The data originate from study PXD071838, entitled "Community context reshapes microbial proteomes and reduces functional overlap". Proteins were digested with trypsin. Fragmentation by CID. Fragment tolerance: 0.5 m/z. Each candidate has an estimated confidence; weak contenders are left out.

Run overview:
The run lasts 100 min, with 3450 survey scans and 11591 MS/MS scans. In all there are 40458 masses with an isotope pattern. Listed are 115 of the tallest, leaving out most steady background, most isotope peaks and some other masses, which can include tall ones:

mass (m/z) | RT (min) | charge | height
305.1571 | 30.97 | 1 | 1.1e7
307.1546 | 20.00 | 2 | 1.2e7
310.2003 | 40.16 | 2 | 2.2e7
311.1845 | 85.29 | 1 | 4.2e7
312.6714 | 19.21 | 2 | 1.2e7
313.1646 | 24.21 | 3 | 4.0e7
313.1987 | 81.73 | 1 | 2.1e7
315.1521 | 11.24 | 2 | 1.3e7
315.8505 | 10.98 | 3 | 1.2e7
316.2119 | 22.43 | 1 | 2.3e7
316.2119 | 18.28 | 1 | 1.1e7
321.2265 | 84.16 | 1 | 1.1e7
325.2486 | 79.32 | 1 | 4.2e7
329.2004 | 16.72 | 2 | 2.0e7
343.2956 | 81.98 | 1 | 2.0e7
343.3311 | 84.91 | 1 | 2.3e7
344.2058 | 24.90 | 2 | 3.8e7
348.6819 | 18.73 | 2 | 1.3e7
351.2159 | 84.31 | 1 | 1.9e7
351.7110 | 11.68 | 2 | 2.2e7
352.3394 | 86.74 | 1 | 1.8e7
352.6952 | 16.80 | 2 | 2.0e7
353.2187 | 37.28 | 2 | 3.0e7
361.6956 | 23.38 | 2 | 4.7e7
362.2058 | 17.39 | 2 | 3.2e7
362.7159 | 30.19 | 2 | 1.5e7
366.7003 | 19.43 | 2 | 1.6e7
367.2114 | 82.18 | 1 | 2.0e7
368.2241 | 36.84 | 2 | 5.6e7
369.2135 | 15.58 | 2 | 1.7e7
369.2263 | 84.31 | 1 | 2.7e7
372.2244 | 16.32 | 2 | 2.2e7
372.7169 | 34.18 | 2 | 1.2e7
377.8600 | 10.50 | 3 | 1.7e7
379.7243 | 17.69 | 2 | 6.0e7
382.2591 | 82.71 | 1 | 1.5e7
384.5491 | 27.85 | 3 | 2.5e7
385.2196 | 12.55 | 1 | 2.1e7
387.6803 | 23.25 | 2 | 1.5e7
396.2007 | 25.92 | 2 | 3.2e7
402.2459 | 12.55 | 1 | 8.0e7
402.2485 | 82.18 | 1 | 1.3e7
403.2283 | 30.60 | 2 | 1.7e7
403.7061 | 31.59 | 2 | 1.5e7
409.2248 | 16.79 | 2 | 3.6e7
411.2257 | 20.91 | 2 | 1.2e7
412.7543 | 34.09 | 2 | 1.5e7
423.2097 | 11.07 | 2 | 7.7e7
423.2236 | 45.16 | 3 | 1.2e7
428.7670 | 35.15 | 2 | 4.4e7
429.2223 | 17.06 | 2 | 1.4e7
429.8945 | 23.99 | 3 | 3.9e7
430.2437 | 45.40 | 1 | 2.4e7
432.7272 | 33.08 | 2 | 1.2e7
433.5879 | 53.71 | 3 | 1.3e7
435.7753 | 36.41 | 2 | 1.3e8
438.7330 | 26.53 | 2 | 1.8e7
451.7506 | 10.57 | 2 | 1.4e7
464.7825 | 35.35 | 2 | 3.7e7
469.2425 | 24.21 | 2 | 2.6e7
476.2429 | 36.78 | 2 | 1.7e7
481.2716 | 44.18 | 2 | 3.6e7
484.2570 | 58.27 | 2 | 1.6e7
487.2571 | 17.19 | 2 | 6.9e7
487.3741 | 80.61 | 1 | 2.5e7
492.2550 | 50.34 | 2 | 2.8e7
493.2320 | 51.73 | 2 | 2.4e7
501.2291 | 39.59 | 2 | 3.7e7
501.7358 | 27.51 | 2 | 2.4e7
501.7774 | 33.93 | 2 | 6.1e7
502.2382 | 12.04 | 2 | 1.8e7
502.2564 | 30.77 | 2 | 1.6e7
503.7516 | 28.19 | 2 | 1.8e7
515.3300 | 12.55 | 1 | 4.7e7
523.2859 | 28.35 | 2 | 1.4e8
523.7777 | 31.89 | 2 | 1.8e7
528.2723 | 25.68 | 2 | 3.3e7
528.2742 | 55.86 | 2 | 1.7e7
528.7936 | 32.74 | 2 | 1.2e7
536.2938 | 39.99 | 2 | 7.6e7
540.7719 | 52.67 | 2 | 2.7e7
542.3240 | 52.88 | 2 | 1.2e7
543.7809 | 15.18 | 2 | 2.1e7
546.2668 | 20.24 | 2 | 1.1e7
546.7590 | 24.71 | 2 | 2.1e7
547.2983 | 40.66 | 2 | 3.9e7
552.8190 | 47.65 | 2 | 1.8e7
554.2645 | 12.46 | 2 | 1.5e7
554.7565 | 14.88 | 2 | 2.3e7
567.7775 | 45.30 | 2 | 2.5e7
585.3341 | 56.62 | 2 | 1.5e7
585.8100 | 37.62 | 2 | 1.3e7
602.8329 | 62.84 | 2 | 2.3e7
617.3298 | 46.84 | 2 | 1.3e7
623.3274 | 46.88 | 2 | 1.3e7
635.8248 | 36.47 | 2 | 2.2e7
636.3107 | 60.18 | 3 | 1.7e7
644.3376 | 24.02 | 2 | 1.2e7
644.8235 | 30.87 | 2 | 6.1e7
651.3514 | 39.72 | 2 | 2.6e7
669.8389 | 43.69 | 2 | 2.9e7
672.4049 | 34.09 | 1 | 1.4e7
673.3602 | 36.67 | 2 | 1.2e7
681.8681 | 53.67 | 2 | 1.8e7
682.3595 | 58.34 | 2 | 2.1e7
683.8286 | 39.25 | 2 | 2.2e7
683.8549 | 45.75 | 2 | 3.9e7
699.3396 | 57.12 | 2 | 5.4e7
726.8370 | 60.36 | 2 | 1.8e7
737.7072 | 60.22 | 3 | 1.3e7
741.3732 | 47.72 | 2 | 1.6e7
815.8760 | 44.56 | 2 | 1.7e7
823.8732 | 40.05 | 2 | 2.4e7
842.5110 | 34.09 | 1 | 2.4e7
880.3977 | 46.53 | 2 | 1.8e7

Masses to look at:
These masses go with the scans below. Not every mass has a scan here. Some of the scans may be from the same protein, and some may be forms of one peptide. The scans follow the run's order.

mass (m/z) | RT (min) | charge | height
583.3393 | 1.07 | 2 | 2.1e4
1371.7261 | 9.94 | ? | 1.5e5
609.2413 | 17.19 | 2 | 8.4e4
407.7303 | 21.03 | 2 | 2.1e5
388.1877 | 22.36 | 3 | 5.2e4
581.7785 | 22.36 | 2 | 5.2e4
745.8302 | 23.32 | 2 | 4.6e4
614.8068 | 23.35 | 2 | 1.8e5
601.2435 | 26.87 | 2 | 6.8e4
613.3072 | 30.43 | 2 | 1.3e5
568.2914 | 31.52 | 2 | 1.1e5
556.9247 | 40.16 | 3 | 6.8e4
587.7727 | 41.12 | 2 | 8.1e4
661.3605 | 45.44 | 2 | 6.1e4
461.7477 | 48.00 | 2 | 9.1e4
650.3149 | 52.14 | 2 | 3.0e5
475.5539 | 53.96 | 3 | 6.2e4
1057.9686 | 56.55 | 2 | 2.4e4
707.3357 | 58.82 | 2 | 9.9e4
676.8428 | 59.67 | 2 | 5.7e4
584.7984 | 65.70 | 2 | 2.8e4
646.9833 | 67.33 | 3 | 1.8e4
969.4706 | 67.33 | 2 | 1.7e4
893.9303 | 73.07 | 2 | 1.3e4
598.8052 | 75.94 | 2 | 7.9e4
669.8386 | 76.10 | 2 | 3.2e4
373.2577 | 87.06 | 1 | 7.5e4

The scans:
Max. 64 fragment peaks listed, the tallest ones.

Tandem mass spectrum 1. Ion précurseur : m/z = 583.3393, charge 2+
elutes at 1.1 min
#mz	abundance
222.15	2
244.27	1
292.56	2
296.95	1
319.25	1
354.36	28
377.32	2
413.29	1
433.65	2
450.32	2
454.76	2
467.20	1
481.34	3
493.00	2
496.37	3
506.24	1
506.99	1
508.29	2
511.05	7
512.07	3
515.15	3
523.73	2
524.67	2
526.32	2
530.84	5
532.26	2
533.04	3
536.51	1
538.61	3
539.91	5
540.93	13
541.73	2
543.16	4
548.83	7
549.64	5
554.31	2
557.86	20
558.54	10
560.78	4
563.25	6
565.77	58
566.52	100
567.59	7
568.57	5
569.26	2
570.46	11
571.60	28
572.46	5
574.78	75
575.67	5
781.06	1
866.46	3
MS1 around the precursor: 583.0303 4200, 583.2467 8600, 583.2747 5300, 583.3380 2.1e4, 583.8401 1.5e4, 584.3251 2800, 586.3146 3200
Matched peaks: nothing assigned
Possible sequences: not identified

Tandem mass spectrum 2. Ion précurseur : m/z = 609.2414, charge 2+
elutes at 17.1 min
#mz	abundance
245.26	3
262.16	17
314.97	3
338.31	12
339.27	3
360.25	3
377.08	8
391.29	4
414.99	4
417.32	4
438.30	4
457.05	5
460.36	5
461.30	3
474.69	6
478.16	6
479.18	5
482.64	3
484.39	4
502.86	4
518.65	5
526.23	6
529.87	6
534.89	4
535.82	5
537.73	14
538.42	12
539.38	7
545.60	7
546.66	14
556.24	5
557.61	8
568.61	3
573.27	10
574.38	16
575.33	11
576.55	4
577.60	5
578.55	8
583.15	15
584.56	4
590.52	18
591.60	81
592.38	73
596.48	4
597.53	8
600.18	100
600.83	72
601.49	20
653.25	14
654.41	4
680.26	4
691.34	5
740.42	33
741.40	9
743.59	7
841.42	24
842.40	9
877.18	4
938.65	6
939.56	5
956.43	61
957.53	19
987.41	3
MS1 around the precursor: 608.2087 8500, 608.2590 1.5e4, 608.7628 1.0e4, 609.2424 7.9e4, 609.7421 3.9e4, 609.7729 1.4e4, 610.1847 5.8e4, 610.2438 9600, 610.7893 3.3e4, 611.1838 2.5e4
Matched peaks:
391.29: y_3+
538.42: y_4+
653.25: y_5+
740.42: y_6+
841.42: y_7+
956.43: y_8+
478.16: b_4+
680.26: b_6+
360.25: b_3-NH3+
460.36: b_4-H2O+
262.16: y_2+ or b_2+
600.18: p-H2O++
654.41: y_5+ M+1
741.40: y_6+ M+1
842.40: y_7+ M+1
957.53: y_8+ M+1
Possible sequences:
#1 FNDTSDM(+15.99)ESR (secure, 99%)
Source protein: Beta-galactosidase (SAMN02745229_02533, A0A1M5ZPK9, Butyrivibrio fibrisolvens)

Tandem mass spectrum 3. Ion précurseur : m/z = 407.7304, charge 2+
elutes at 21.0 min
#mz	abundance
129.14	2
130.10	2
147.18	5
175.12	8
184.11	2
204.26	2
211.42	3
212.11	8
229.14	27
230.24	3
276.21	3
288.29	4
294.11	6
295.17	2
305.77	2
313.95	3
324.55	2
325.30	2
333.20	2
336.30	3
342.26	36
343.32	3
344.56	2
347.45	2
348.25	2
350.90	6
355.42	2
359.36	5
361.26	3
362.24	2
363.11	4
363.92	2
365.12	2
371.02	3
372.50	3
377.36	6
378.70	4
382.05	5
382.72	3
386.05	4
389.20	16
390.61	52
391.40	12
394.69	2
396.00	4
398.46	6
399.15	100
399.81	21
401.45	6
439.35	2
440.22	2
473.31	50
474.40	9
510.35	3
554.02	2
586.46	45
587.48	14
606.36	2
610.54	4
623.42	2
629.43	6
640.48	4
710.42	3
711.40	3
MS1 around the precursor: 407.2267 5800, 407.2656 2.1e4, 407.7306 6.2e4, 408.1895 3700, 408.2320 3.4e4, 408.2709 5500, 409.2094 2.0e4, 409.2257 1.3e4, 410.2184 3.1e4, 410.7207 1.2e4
Matched peaks:
175.12: y_1+
288.29: y_2+
359.36: y_3+
473.31: y_4+
586.46: y_5+
229.14: b_2+
342.26: b_3+
640.48: b_6+
212.11: b_2-NH3+
325.30: b_3-NH3+
439.35: b_4-NH3+
510.35: b_5-NH3+
623.42: b_6-NH3+
399.15: p-H2O++
474.40: y_4+ M+1
587.48: y_5+ M+1
Possible sequences:
#1 NNINALR (secure, 99%)
Source protein: Beta-galactosidase (SAMN02745229_02533, A0A1M5ZPK9, Butyrivibrio fibrisolvens)

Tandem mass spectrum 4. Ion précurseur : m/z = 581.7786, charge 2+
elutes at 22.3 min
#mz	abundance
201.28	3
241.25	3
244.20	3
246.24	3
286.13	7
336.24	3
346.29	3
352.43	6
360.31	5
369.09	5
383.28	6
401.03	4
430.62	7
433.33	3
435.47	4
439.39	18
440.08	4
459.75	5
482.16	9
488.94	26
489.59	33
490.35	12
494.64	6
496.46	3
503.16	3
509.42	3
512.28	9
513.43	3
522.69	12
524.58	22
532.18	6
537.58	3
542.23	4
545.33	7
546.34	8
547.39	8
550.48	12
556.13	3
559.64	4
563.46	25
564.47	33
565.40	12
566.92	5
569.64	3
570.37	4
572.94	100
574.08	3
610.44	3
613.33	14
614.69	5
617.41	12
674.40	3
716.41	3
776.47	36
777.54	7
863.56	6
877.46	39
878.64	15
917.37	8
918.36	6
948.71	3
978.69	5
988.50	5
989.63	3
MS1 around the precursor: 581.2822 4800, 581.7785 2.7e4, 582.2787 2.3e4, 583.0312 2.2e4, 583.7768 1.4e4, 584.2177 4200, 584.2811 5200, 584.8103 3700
Matched peaks:
360.31: y_3+
617.41: y_5+
716.41: y_6+
863.56: y_7+
546.34: b_5+
674.40: b_6+
988.50: b_9+
489.59: y_4+ or y_8++
572.94: p-H2O++
989.63: b_9+ M+1
Possible sequences:
#1 AIDM(+15.99)VQEQGR (secure, 99%)
Source protein: dTDP-glucose 4,6-dehydratase (SAMN02745229_02747, A0A1M5ZVR0, Butyrivibrio fibrisolvens)

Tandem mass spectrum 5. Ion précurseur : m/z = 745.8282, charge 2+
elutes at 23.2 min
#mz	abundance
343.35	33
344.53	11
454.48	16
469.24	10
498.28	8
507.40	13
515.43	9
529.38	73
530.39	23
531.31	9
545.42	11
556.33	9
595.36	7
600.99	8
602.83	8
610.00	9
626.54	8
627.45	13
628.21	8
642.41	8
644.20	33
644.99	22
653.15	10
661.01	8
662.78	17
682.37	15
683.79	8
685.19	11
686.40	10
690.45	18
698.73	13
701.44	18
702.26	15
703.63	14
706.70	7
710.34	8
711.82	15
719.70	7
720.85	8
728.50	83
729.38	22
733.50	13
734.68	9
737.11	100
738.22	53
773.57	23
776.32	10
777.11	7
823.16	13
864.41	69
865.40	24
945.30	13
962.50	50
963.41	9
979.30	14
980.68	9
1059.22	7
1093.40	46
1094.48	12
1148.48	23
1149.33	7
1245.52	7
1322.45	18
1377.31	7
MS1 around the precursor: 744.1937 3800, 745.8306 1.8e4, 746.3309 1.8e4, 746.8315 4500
Matched peaks:
343.35: y_3+
529.38: y_5+
644.20: y_6+
701.44: y_7+
864.41: y_8+
979.30: y_9+
1093.40: y_10+
1322.45: y_12+
710.34: y_13++
627.45: b_6+
962.50: b_9+
1148.48: b_11+
1245.52: b_12+
945.30: b_9-NH3+
737.11: p-H2O++
530.39: y_5+ M+1
865.40: y_8+ M+1
963.41: b_9+ M+1
1094.48: y_10+ M+1
1149.33: b_11+ M+1
Possible sequences:
#1 APTQNDYGN(+0.98)GEPAR (secure, 99%)
Source protein: Beta-galactosidase (SAMN02745229_02533, A0A1M5ZPK9, Butyrivibrio fibrisolvens)

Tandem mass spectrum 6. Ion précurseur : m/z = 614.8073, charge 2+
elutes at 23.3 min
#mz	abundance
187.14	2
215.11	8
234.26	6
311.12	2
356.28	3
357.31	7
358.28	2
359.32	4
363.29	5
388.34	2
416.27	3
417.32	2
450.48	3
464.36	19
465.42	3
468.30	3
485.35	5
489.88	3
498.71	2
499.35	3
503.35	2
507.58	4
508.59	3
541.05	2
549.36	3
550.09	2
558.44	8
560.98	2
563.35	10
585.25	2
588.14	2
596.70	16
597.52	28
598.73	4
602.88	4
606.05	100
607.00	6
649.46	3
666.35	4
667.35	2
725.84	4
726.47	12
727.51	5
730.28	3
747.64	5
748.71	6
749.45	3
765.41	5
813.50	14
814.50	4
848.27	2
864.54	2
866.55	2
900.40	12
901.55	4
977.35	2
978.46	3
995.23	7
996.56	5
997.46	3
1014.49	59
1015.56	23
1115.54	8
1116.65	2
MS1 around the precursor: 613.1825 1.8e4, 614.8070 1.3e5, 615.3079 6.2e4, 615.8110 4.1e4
Matched peaks:
234.26: y_2+
363.29: y_3+
464.36: y_4+
563.35: y_5+
726.47: y_6+
813.50: y_7+
900.40: y_8+
1014.49: y_9+
1115.54: y_10+
558.44: y_10++
215.11: b_2+
416.27: b_4+
503.35: b_5+
666.35: b_6+
765.41: b_7+
866.55: b_8+
996.56: y_9-H2O+
311.12: b_3-H2O+
485.35: b_5-H2O+
649.46: b_6-NH3+
977.35: b_9-H2O+
978.46: b_9-NH3+
187.14: a_2+
606.05: p-H2O++
465.42: y_4+ M+1
667.35: b_6+ M+1
727.51: y_6+ M+1
814.50: y_7+ M+1
901.55: y_8+ M+1
1015.56: y_9+ M+1
1116.65: y_10+ M+1
Possible sequences:
#1 ITNSSYVTESK (secure, 99%)
Source protein: 6-phosphogluconolactonase (SAMN02745229_00043, A0A1M5PNB8, Butyrivibrio fibrisolvens)

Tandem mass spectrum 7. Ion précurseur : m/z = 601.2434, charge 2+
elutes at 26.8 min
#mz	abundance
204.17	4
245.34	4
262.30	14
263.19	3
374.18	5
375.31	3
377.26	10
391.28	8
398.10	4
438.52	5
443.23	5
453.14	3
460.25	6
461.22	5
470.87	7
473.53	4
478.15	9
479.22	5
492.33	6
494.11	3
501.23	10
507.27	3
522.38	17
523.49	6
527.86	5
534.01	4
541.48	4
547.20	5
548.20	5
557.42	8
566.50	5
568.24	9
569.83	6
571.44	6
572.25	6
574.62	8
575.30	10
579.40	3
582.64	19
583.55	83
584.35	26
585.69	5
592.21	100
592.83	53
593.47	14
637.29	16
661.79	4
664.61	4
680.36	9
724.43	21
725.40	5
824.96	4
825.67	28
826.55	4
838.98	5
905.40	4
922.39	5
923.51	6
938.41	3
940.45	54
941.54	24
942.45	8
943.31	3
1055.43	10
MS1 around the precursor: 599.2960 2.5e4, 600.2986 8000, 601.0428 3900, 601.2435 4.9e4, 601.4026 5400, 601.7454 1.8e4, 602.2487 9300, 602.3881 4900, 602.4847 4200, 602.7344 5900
Against scan 2, the neutral mass is about 16.00 Da lighter. Shared peaks include scan 2's b_4+, b_6+ and y_3+. Shifted by that mass: that scan's y_4+ to 522.38, y_5+ to 637.29, y_6+ to 724.43, y_8+ to 940.45.
Matched peaks:
391.28: y_3+
522.38: y_4+
637.29: y_5+
724.43: y_6+
940.45: y_8+
527.86: y_9++
377.26: b_3+
478.15: b_4+
680.36: b_6+
374.18: y_3-NH3+
460.25: b_4-H2O+
262.30: y_2+ or b_2+
592.21: p-H2O++
523.49: y_4+ M+1
725.40: y_6+ M+1
941.54: y_8+ M+1
Possible sequences:
#1 FNDTSDMESR (secure, 99%)
Source protein: Beta-galactosidase (SAMN02745229_02533, A0A1M5ZPK9, Butyrivibrio fibrisolvens)

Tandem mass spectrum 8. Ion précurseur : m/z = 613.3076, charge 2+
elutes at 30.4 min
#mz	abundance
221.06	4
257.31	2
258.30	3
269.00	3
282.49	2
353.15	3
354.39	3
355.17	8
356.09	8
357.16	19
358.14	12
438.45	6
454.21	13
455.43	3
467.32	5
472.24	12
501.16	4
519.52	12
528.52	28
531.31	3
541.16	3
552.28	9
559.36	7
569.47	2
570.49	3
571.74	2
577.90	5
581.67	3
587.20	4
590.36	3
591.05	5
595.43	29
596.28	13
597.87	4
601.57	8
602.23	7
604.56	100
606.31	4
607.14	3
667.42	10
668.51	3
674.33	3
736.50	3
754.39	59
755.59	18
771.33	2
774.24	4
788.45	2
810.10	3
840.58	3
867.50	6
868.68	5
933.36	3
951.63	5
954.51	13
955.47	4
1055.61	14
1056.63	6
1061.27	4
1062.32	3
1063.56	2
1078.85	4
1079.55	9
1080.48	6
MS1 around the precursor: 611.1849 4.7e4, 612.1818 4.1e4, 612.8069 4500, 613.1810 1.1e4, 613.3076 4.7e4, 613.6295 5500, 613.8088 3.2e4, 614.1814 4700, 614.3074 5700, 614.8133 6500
Matched peaks:
552.28: y_4+
667.42: y_5+
754.39: y_6+
867.50: y_7+
954.51: y_8+
1055.61: y_9+
528.52: y_9++
577.90: y_10++
472.24: b_5+
559.36: b_6+
674.33: b_7+
788.45: b_8+
951.63: b_9+
1079.55: b_10+
519.52: y_9-H2O++
454.21: b_5-H2O+
771.33: b_8-NH3+
604.56: p-H2O++
668.51: y_5+ M+1
755.59: y_6+ M+1
868.68: y_7+ M+1
955.47: y_8+ M+1
1056.63: y_9+ M+1
1080.48: b_10+ M+1
Possible sequences:
#1 AVTSLSDNYQK (secure, 99%)
Source protein: Beta-galactosidase (SAMN02745229_02533, A0A1M5ZPK9, Butyrivibrio fibrisolvens)

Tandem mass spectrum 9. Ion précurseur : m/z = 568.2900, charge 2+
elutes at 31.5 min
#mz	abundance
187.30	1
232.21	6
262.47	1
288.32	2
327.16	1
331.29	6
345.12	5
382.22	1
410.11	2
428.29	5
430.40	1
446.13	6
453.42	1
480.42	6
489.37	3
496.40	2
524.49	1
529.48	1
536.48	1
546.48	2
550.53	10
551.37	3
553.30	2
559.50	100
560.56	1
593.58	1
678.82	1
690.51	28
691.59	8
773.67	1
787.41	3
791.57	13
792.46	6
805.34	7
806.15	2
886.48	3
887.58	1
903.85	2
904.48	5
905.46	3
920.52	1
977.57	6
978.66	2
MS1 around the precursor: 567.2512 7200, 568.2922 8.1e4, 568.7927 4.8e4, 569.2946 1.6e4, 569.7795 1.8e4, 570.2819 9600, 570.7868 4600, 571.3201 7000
Matched peaks:
232.21: y_2+
331.29: y_3+
690.51: y_6+
791.57: y_7+
977.57: y_9+
489.37: y_9++
345.12: b_4+
446.13: b_5+
805.34: b_8+
904.48: b_9+
480.42: y_9-H2O++
428.29: b_5-H2O+
787.41: b_8-H2O+
886.48: b_9-H2O+
559.50: p-H2O++
691.59: y_6+ M+1
792.46: y_7+ M+1
806.15: b_8+ M+1
887.58: b_9-H2O+ M+1
905.46: b_9+ M+1
978.66: y_9+ M+1
Possible sequences:
#1 ASGETPYVVGR (secure, 99%)
Source protein: Phosphoribosylformylglycinamidine cyclo-ligase (purM, A0A1M6BCR5, Butyrivibrio fibrisolvens)

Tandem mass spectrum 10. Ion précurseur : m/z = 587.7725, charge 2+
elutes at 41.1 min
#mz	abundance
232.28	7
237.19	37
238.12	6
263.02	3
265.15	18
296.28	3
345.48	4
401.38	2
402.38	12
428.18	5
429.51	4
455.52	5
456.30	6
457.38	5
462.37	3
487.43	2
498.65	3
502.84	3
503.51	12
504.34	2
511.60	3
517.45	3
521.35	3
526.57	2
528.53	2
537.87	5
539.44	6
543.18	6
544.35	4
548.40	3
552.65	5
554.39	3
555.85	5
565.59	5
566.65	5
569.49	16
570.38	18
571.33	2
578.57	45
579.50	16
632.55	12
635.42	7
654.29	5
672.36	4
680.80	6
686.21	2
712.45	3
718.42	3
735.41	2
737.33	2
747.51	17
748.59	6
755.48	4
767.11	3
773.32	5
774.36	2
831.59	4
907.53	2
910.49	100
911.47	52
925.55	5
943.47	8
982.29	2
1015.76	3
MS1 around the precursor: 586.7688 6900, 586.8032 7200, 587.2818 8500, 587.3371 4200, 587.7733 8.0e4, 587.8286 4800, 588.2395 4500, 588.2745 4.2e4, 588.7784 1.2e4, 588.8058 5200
Matched peaks:
232.28: y_2+
345.48: y_3+
402.38: y_4+
503.51: y_5+
632.55: y_6+
747.51: y_7+
910.49: y_8+
265.15: b_2+
428.18: b_3+
543.18: b_4+
672.36: b_5+
773.32: b_6+
943.47: b_8+
654.29: b_5-H2O+
755.48: b_6-H2O+
925.55: b_8-H2O+
237.19: a_2+
578.57: p-H2O++
504.34: y_5+ M+1
748.59: y_7+ M+1
774.36: b_6+ M+1
911.47: y_8+ M+1
Possible sequences:
#1 TYYDETGLGR (secure, 99%)
Source protein: Repeat domain-containing protein (SAMN02745229_01142, A0A1M5WS57, Butyrivibrio fibrisolvens)

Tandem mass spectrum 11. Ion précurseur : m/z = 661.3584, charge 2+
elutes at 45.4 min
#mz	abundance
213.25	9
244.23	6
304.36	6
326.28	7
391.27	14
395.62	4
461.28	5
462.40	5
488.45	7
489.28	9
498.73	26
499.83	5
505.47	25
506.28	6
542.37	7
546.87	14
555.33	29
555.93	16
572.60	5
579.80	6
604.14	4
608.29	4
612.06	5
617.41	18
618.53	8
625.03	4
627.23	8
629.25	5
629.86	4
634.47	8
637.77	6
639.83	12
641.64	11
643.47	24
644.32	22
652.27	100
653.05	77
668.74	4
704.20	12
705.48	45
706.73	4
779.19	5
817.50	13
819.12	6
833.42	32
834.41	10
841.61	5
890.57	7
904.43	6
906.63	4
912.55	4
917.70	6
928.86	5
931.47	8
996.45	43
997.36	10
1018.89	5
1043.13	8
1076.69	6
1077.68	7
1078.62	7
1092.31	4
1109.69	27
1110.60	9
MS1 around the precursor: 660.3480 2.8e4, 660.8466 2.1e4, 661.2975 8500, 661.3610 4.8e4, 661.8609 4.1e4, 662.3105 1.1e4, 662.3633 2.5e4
Matched peaks:
304.36: y_2+
391.27: y_3+
505.47: y_4+
705.48: y_6+
833.42: y_7+
996.45: y_8+
498.73: y_8++
1109.69: y_9+
555.33: y_9++
612.06: y_10++
213.25: b_2+
326.28: b_3+
489.28: b_4+
617.41: b_5+
817.50: b_7+
931.47: b_8+
461.28: a_4+
652.27: p-H2O++
506.28: y_4+ M+1
834.41: y_7+ M+1
997.36: y_8+ M+1
1110.60: y_9+ M+1
Possible sequences:
#1 VILYQSLNSER (secure, 99%)
Source protein: Repeat domain-containing protein (SAMN02745229_01142, A0A1M5WS57, Butyrivibrio fibrisolvens)

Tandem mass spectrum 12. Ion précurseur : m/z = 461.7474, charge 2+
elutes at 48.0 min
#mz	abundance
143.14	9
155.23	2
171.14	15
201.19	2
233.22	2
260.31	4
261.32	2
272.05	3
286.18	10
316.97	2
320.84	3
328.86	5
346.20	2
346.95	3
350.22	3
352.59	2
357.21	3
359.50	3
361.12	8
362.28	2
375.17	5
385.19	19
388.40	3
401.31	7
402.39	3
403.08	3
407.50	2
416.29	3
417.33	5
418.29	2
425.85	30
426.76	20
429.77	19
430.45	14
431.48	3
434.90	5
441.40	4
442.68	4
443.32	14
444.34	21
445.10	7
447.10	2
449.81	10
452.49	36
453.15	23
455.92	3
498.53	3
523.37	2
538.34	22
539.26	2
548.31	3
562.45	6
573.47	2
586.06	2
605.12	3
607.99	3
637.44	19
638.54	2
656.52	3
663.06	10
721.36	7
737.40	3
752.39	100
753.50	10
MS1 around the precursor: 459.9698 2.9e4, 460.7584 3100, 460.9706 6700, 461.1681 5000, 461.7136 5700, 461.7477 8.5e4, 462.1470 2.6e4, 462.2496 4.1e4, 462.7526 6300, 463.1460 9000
Matched peaks:
260.31: y_2+
375.17: y_3+
538.34: y_4+
637.44: y_5+
752.39: y_6+
171.14: b_2+
286.18: b_3+
385.19: b_4+
548.31: b_5+
143.14: a_2+
452.49: p-H2O++
539.26: y_4+ M+1
638.54: y_5+ M+1
753.50: y_6+ M+1
Possible sequences:
#1 GIDVYDIK (secure, 99%)
Source protein: Beta-galactosidase (SAMN02745229_02533, A0A1M5ZPK9, Butyrivibrio fibrisolvens)

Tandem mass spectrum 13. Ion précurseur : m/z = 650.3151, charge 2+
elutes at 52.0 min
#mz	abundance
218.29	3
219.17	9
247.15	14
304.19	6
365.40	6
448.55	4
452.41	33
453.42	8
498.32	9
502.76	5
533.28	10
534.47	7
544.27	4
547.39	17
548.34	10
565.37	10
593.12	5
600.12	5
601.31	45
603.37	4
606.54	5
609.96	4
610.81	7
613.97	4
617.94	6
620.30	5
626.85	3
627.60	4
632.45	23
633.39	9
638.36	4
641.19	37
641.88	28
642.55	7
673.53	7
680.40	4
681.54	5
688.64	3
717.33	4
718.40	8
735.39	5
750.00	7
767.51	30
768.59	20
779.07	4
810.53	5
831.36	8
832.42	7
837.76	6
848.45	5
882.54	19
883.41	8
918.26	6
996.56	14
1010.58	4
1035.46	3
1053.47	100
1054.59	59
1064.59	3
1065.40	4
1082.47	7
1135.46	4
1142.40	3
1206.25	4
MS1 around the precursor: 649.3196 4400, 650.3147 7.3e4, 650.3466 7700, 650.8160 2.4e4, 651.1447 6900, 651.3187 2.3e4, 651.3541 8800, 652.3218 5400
Matched peaks:
218.29: y_2+
365.40: y_3+
452.41: y_4+
565.37: y_5+
680.40: y_6+
767.51: y_7+
882.54: y_8+
996.56: y_9+
1053.47: y_10+
247.15: b_2+
304.19: b_3+
533.28: b_5+
620.30: b_6+
735.39: b_7+
848.45: b_8+
1082.47: b_10+
547.39: y_5-H2O+
1035.46: y_10-H2O+
603.37: b_6-NH3+
717.33: b_7-H2O+
718.40: b_7-NH3+
831.36: b_8-NH3+
1064.59: b_10-H2O+
1065.40: b_10-NH3+
1135.46: b_11-H2O+
219.17: a_2+
641.19: p-H2O++
453.42: y_4+ M+1
883.41: y_8+ M+1
1054.59: y_10+ M+1
Possible sequences:
#1 VFGNDSDISFAK (secure, 99%)
Source protein: Beta-galactosidase (SAMN02745229_02533, A0A1M5ZPK9, Butyrivibrio fibrisolvens)

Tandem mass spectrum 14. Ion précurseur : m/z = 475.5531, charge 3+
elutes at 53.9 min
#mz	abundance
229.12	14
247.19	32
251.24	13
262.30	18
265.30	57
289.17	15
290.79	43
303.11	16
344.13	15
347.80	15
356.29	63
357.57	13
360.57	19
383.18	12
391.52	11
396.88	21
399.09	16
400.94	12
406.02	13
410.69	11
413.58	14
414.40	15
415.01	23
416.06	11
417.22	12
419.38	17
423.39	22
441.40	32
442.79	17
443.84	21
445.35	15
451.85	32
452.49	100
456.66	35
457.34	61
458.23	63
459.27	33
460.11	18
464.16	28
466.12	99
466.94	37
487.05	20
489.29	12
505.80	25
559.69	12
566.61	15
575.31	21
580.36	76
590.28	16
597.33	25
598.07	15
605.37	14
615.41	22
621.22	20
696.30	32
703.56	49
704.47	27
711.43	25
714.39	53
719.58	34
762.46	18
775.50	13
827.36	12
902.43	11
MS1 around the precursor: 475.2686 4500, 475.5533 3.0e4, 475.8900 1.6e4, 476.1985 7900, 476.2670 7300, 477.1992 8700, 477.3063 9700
Matched peaks: nothing assigned
Possible sequences: unknown

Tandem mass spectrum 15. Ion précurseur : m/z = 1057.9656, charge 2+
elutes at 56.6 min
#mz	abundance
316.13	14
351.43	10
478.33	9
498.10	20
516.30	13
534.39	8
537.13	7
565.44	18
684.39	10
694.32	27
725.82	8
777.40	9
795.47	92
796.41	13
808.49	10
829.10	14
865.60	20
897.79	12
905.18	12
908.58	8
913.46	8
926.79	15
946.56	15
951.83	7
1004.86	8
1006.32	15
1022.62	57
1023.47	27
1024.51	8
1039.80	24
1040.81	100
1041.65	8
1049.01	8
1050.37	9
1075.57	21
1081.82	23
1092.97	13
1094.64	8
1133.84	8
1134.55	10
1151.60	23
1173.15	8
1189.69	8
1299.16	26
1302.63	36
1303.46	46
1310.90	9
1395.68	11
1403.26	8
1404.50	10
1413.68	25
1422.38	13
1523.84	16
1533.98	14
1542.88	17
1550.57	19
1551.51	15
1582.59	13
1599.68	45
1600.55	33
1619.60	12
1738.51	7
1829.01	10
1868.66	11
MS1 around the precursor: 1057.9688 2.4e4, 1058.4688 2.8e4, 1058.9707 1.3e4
Matched peaks:
478.33: y_4+
565.44: y_5+
694.32: y_6+
795.47: y_7+
908.58: y_8+
1022.62: y_9+
1151.60: y_10+
1413.68: y_12+
1542.88: y_13+
1599.68: y_14+
516.30: b_5+
1550.57: b_14+
777.40: y_7-H2O+
1133.84: y_10-H2O+
1134.55: y_10-NH3+
1395.68: y_12-H2O+
498.10: b_5-H2O+
684.39: b_7-H2O+
946.56: b_9-H2O+
1075.57: b_10-H2O+
1189.69: b_11-H2O+
1302.63: b_12-H2O+
1303.46: b_12-NH3+
1404.50: b_13-NH3+
1619.60: b_15-H2O+
1049.01: p-H2O++
796.41: y_7+ M+1
1023.47: y_9+ M+1
1551.51: b_14+ M+1
1600.55: y_14+ M+1
Possible sequences:
#1 EGVTEGEDFENLTESTETK (secure, 99%)
Source protein: DUF4340 domain-containing protein (SAMN02745229_02947, A0A1M6AF68, Butyrivibrio fibrisolvens)

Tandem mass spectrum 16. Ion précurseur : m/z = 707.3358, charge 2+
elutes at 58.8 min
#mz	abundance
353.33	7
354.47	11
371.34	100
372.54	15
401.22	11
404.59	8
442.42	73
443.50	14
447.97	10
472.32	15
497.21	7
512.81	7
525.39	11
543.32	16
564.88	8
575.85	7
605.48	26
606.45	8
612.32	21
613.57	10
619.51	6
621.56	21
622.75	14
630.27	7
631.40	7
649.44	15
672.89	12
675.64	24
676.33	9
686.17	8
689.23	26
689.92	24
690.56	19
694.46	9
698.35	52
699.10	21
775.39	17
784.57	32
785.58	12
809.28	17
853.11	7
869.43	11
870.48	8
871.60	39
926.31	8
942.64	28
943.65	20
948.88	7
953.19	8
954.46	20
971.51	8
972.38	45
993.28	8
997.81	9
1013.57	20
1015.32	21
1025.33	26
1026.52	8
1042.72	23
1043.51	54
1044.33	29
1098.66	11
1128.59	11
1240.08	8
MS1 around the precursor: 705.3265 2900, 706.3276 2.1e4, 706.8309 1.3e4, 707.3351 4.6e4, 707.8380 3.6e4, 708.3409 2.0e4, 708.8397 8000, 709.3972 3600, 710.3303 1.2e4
Matched peaks: nothing assigned
Possible sequences: no peptide assigned

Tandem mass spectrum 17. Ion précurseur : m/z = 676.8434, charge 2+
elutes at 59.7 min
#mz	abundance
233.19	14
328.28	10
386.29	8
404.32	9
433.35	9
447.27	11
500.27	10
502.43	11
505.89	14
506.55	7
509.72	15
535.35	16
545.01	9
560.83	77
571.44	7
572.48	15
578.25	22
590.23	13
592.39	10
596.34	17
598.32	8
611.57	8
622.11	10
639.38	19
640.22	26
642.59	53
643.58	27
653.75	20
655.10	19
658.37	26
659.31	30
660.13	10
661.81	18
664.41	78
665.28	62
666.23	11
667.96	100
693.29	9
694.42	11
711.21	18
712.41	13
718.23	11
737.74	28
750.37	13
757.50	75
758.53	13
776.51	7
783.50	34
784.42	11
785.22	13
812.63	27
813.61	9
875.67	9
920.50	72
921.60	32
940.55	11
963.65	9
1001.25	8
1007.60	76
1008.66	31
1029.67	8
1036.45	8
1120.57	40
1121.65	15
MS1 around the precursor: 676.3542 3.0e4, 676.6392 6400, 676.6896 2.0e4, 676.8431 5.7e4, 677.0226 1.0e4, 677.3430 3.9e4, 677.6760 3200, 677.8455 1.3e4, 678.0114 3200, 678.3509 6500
Matched peaks:
642.59: y_6+
757.50: y_7+
920.50: y_8+
1007.60: y_9+
1120.57: y_10+
560.83: y_10++
611.57: y_11++
233.19: b_2+
433.35: b_4+
596.34: b_5+
1036.45: b_9+
328.28: b_3-H2O+
578.25: b_5-H2O+
693.29: b_6-H2O+
667.96: p-H2O++
643.58: y_6+ M+1
758.53: y_7+ M+1
921.60: y_8+ M+1
1008.66: y_9+ M+1
1121.65: y_10+ M+1
Possible sequences:
#1 MTLSYDPVEGLK (secure, 99%)
Source protein: Beta-galactosidase (SAMN02745229_02533, A0A1M5ZPK9, Butyrivibrio fibrisolvens)

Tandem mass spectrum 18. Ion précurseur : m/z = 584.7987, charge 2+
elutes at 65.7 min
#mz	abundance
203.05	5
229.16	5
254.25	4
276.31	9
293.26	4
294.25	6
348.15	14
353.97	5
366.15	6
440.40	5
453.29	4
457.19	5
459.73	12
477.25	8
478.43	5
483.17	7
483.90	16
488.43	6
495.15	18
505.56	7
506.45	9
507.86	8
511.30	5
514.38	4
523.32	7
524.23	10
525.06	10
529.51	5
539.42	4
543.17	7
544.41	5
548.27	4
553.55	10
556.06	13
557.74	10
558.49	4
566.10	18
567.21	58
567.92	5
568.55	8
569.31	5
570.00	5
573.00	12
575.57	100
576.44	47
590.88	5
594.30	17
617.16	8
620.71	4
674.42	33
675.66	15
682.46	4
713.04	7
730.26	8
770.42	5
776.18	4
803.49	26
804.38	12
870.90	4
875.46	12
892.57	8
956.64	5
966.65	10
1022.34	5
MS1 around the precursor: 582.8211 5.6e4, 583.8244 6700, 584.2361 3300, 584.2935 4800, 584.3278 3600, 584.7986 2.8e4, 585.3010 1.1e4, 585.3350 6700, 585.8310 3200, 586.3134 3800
Matched peaks:
294.25: y_2+
674.42: y_6+
803.49: y_7+
966.65: y_8+
483.90: y_8++
203.05: b_2+
366.15: b_3+
495.15: b_4+
594.30: b_5+
875.46: b_8+
276.31: y_2-H2O+
348.15: b_3-H2O+
477.25: b_4-H2O+
804.38: y_7+ M+1
Possible sequences:
#1 DSYEVPAIFK (secure, 99%)
Source protein: Phosphoribosylformylglycinamidine cyclo-ligase (purM, A0A1M6BCR5, Butyrivibrio fibrisolvens)

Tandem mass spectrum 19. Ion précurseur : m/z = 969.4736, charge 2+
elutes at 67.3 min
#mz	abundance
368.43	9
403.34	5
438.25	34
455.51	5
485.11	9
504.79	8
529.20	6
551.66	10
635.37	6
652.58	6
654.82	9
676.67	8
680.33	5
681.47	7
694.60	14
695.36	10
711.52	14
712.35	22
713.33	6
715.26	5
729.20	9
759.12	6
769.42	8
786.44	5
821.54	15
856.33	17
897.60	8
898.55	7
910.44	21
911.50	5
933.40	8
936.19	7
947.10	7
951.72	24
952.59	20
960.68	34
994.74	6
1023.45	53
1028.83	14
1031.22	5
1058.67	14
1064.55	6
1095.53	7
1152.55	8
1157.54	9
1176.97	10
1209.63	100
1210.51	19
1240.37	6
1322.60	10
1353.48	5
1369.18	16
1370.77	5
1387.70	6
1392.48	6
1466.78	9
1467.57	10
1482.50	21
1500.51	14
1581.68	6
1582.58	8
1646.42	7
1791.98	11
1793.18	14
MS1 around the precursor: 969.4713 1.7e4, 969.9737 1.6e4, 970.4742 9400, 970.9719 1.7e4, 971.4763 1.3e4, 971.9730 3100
Matched peaks:
438.25: y_3+
680.33: y_5+
910.44: y_7+
1023.45: y_8+
1152.55: y_9+
1209.63: y_10+
1322.60: y_11+
1466.78: y_13+
1581.68: y_14+
856.33: y_15++
529.20: b_5+
729.20: b_7+
786.44: b_8+
1387.70: b_13+
1500.51: b_14+
1791.98: b_16+
711.52: b_7-H2O+
712.35: b_7-NH3+
769.42: b_8-NH3+
897.60: b_9-H2O+
1370.77: b_13-NH3+
960.68: p-H2O++
713.33: b_7-NH3+ M+1
911.50: y_7+ M+1
1210.51: y_10+ M+1
1793.18: b_16+ M+1
Possible sequences:
#1 LNEDGSIGEITEEIYQK (secure, 99%)
Source protein: 6-phosphogluconolactonase (SAMN02745229_00043, A0A1M5PNB8, Butyrivibrio fibrisolvens)

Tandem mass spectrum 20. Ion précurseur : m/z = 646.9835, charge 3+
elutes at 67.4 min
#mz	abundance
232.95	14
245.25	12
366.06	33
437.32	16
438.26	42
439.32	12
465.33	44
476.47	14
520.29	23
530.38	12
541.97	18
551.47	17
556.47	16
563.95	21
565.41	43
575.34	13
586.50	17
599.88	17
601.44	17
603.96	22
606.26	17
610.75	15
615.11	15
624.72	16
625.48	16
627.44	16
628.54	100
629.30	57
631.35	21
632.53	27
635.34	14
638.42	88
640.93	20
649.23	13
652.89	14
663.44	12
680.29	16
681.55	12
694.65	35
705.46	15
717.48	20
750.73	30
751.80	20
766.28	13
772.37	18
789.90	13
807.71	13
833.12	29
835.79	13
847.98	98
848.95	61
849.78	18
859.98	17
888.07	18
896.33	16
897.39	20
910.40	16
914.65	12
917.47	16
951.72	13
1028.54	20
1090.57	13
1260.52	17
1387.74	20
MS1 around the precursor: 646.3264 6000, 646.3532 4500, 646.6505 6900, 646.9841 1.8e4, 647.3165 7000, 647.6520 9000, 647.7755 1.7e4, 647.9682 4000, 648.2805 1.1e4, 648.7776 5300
Matched peaks:
438.26: y_3+
551.47: y_4+
680.29: y_5+
910.40: y_7+
705.46: y_12++
1028.54: b_10+
565.41: b_11++
1387.74: b_13+
694.65: b_13++
750.73: b_14++
896.33: b_16++
663.44: y_5-NH3+
897.39: b_9-H2O+
556.47: b_11-H2O++
640.93: p-H2O+++
439.32: y_3+ M+1
Possible sequences:
#1 LNEDGSIGEITEEIYQK isolated at M+1 (favoured, 75%)
#2 anything else (outside chance, 25%)
Source protein: 6-phosphogluconolactonase (SAMN02745229_00043, A0A1M5PNB8, Butyrivibrio fibrisolvens), if the peptide is right

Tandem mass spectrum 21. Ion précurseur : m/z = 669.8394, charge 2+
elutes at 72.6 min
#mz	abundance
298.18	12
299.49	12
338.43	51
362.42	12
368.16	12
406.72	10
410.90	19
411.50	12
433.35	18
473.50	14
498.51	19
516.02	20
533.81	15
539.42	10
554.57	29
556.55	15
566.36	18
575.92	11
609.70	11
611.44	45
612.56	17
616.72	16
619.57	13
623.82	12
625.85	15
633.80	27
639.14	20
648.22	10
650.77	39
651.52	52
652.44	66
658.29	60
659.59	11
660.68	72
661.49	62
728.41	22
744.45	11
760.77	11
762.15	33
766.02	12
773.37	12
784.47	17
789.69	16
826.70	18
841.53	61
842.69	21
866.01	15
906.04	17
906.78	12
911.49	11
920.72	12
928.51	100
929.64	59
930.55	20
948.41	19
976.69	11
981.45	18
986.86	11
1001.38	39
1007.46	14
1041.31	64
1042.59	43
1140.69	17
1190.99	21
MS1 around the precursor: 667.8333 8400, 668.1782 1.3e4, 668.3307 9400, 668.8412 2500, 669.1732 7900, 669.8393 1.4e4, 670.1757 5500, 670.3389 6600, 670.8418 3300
Matched peaks: nothing assigned
Possible sequences: no confident match

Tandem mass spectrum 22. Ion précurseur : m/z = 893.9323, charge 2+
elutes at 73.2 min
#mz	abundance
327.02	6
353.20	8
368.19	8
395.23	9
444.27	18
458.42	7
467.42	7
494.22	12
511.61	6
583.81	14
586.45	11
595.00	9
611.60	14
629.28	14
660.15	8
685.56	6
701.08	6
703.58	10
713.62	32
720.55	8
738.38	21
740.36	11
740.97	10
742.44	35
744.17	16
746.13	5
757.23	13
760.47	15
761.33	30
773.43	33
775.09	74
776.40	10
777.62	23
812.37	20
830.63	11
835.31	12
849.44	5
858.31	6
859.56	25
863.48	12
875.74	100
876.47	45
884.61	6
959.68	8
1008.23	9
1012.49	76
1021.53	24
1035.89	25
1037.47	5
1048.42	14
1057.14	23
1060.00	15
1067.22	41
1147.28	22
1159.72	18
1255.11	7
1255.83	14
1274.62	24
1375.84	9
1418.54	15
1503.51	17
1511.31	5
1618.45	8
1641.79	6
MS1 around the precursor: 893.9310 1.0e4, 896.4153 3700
Matched peaks: nothing assigned
Possible sequences: no confident match

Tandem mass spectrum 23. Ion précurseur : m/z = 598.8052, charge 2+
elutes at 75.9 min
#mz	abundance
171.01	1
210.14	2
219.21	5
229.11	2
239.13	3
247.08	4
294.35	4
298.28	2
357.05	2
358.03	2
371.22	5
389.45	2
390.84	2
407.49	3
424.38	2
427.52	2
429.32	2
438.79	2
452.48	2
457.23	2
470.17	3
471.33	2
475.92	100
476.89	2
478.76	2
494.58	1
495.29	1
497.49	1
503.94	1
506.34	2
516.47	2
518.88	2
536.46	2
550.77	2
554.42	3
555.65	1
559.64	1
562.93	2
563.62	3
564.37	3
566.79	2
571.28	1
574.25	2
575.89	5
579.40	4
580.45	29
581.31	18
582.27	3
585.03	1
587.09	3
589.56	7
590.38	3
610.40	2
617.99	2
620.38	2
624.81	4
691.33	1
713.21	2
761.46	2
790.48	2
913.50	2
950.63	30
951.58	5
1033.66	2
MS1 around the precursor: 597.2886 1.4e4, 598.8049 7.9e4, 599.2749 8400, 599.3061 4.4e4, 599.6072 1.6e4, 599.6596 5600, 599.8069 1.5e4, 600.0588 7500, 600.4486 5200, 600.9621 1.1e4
Matched peaks:
294.35: y_2+
407.49: y_3+
427.52: y_7++
950.63: y_8+
475.92: y_8++
247.08: b_2+
790.48: b_7+
229.11: b_2-H2O+
219.21: a_2+
951.58: y_8+ M+1
Possible sequences:
#1 DMPEFGIIFK (outside chance, 30%)
#2 anything else (favoured, 70%)
Source protein: Beta-galactosidase (SAMN02745229_02533, A0A1M5ZPK9, Butyrivibrio fibrisolvens), if the peptide is right

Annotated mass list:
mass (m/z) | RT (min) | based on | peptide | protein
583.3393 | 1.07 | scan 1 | unassigned | -
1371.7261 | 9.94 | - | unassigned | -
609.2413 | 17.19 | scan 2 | FNDTSDM(+15.99)ESR | Beta-galactosidase (A0A1M5ZPK9)
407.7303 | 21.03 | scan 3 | NNINALR | Beta-galactosidase (A0A1M5ZPK9)
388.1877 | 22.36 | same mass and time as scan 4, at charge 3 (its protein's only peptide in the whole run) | AIDM(+15.99)VQEQGR | dTDP-glucose 4,6-dehydratase (A0A1M5ZVR0) (rests on one peptide)
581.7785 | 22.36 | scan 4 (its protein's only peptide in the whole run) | AIDM(+15.99)VQEQGR | dTDP-glucose 4,6-dehydratase (A0A1M5ZVR0) (rests on one peptide)
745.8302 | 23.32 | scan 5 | APTQNDYGN(+0.98)GEPAR | Beta-galactosidase (A0A1M5ZPK9)
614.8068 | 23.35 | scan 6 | ITNSSYVTESK | 6-phosphogluconolactonase (A0A1M5PNB8)
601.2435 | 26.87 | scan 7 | FNDTSDMESR | Beta-galactosidase (A0A1M5ZPK9)
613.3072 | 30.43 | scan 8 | AVTSLSDNYQK | Beta-galactosidase (A0A1M5ZPK9)
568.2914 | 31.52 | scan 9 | ASGETPYVVGR | purM
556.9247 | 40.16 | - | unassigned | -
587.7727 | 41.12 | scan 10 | TYYDETGLGR | Repeat domain-containing protein (A0A1M5WS57)
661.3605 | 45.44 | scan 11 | VILYQSLNSER | Repeat domain-containing protein (A0A1M5WS57)
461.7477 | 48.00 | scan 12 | GIDVYDIK | Beta-galactosidase (A0A1M5ZPK9)
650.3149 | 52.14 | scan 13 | VFGNDSDISFAK | Beta-galactosidase (A0A1M5ZPK9)
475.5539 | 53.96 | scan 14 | unassigned | -
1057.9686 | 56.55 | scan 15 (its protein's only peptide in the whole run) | EGVTEGEDFENLTESTETK | DUF4340 domain-containing protein (A0A1M6AF68) (rests on one peptide)
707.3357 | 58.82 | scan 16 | unassigned | -
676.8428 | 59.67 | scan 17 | MTLSYDPVEGLK | Beta-galactosidase (A0A1M5ZPK9)
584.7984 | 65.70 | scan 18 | DSYEVPAIFK | purM
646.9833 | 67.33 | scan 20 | LNEDGSIGEITEEIYQK isolated at M+1 (uncertain) | 6-phosphogluconolactonase (A0A1M5PNB8), if the peptide is right
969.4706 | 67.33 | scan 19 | LNEDGSIGEITEEIYQK | 6-phosphogluconolactonase (A0A1M5PNB8)
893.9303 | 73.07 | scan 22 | unassigned | -
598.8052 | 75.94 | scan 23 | DMPEFGIIFK (only a guess) | Beta-galactosidase (A0A1M5ZPK9), if the peptide is right
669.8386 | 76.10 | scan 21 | unassigned | -
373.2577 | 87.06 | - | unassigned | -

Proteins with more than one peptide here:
- Scans 2, 3, 5, 7, 8, 12, 13 and 17: 7 peptides of Beta-galactosidase (SAMN02745229_02533, A0A1M5ZPK9, Butyrivibrio fibrisolvens). These scans cover residues 219-237, 403-409, 526-535, 777-788, 840-853 and 922-933 of its 1089 residues. Scan 23 may belong here too.
- Scans 6 and 19: 2 peptides of 6-phosphogluconolactonase (SAMN02745229_00043, A0A1M5PNB8, Butyrivibrio fibrisolvens). These scans cover residues 73-83 and 147-163 of its 384 residues. Scan 20 may belong here too.
- Scans 9 and 18: 2 peptides of Phosphoribosylformylglycinamidine cyclo-ligase (purM, A0A1M6BCR5, Butyrivibrio fibrisolvens). These scans cover residues 272-281 and 322-332 of its 343 residues.
- Scans 10 and 11: 2 peptides of Repeat domain-containing protein (SAMN02745229_01142, A0A1M5WS57, Butyrivibrio fibrisolvens). These scans cover residues 319-329 and 512-521 of its 556 residues.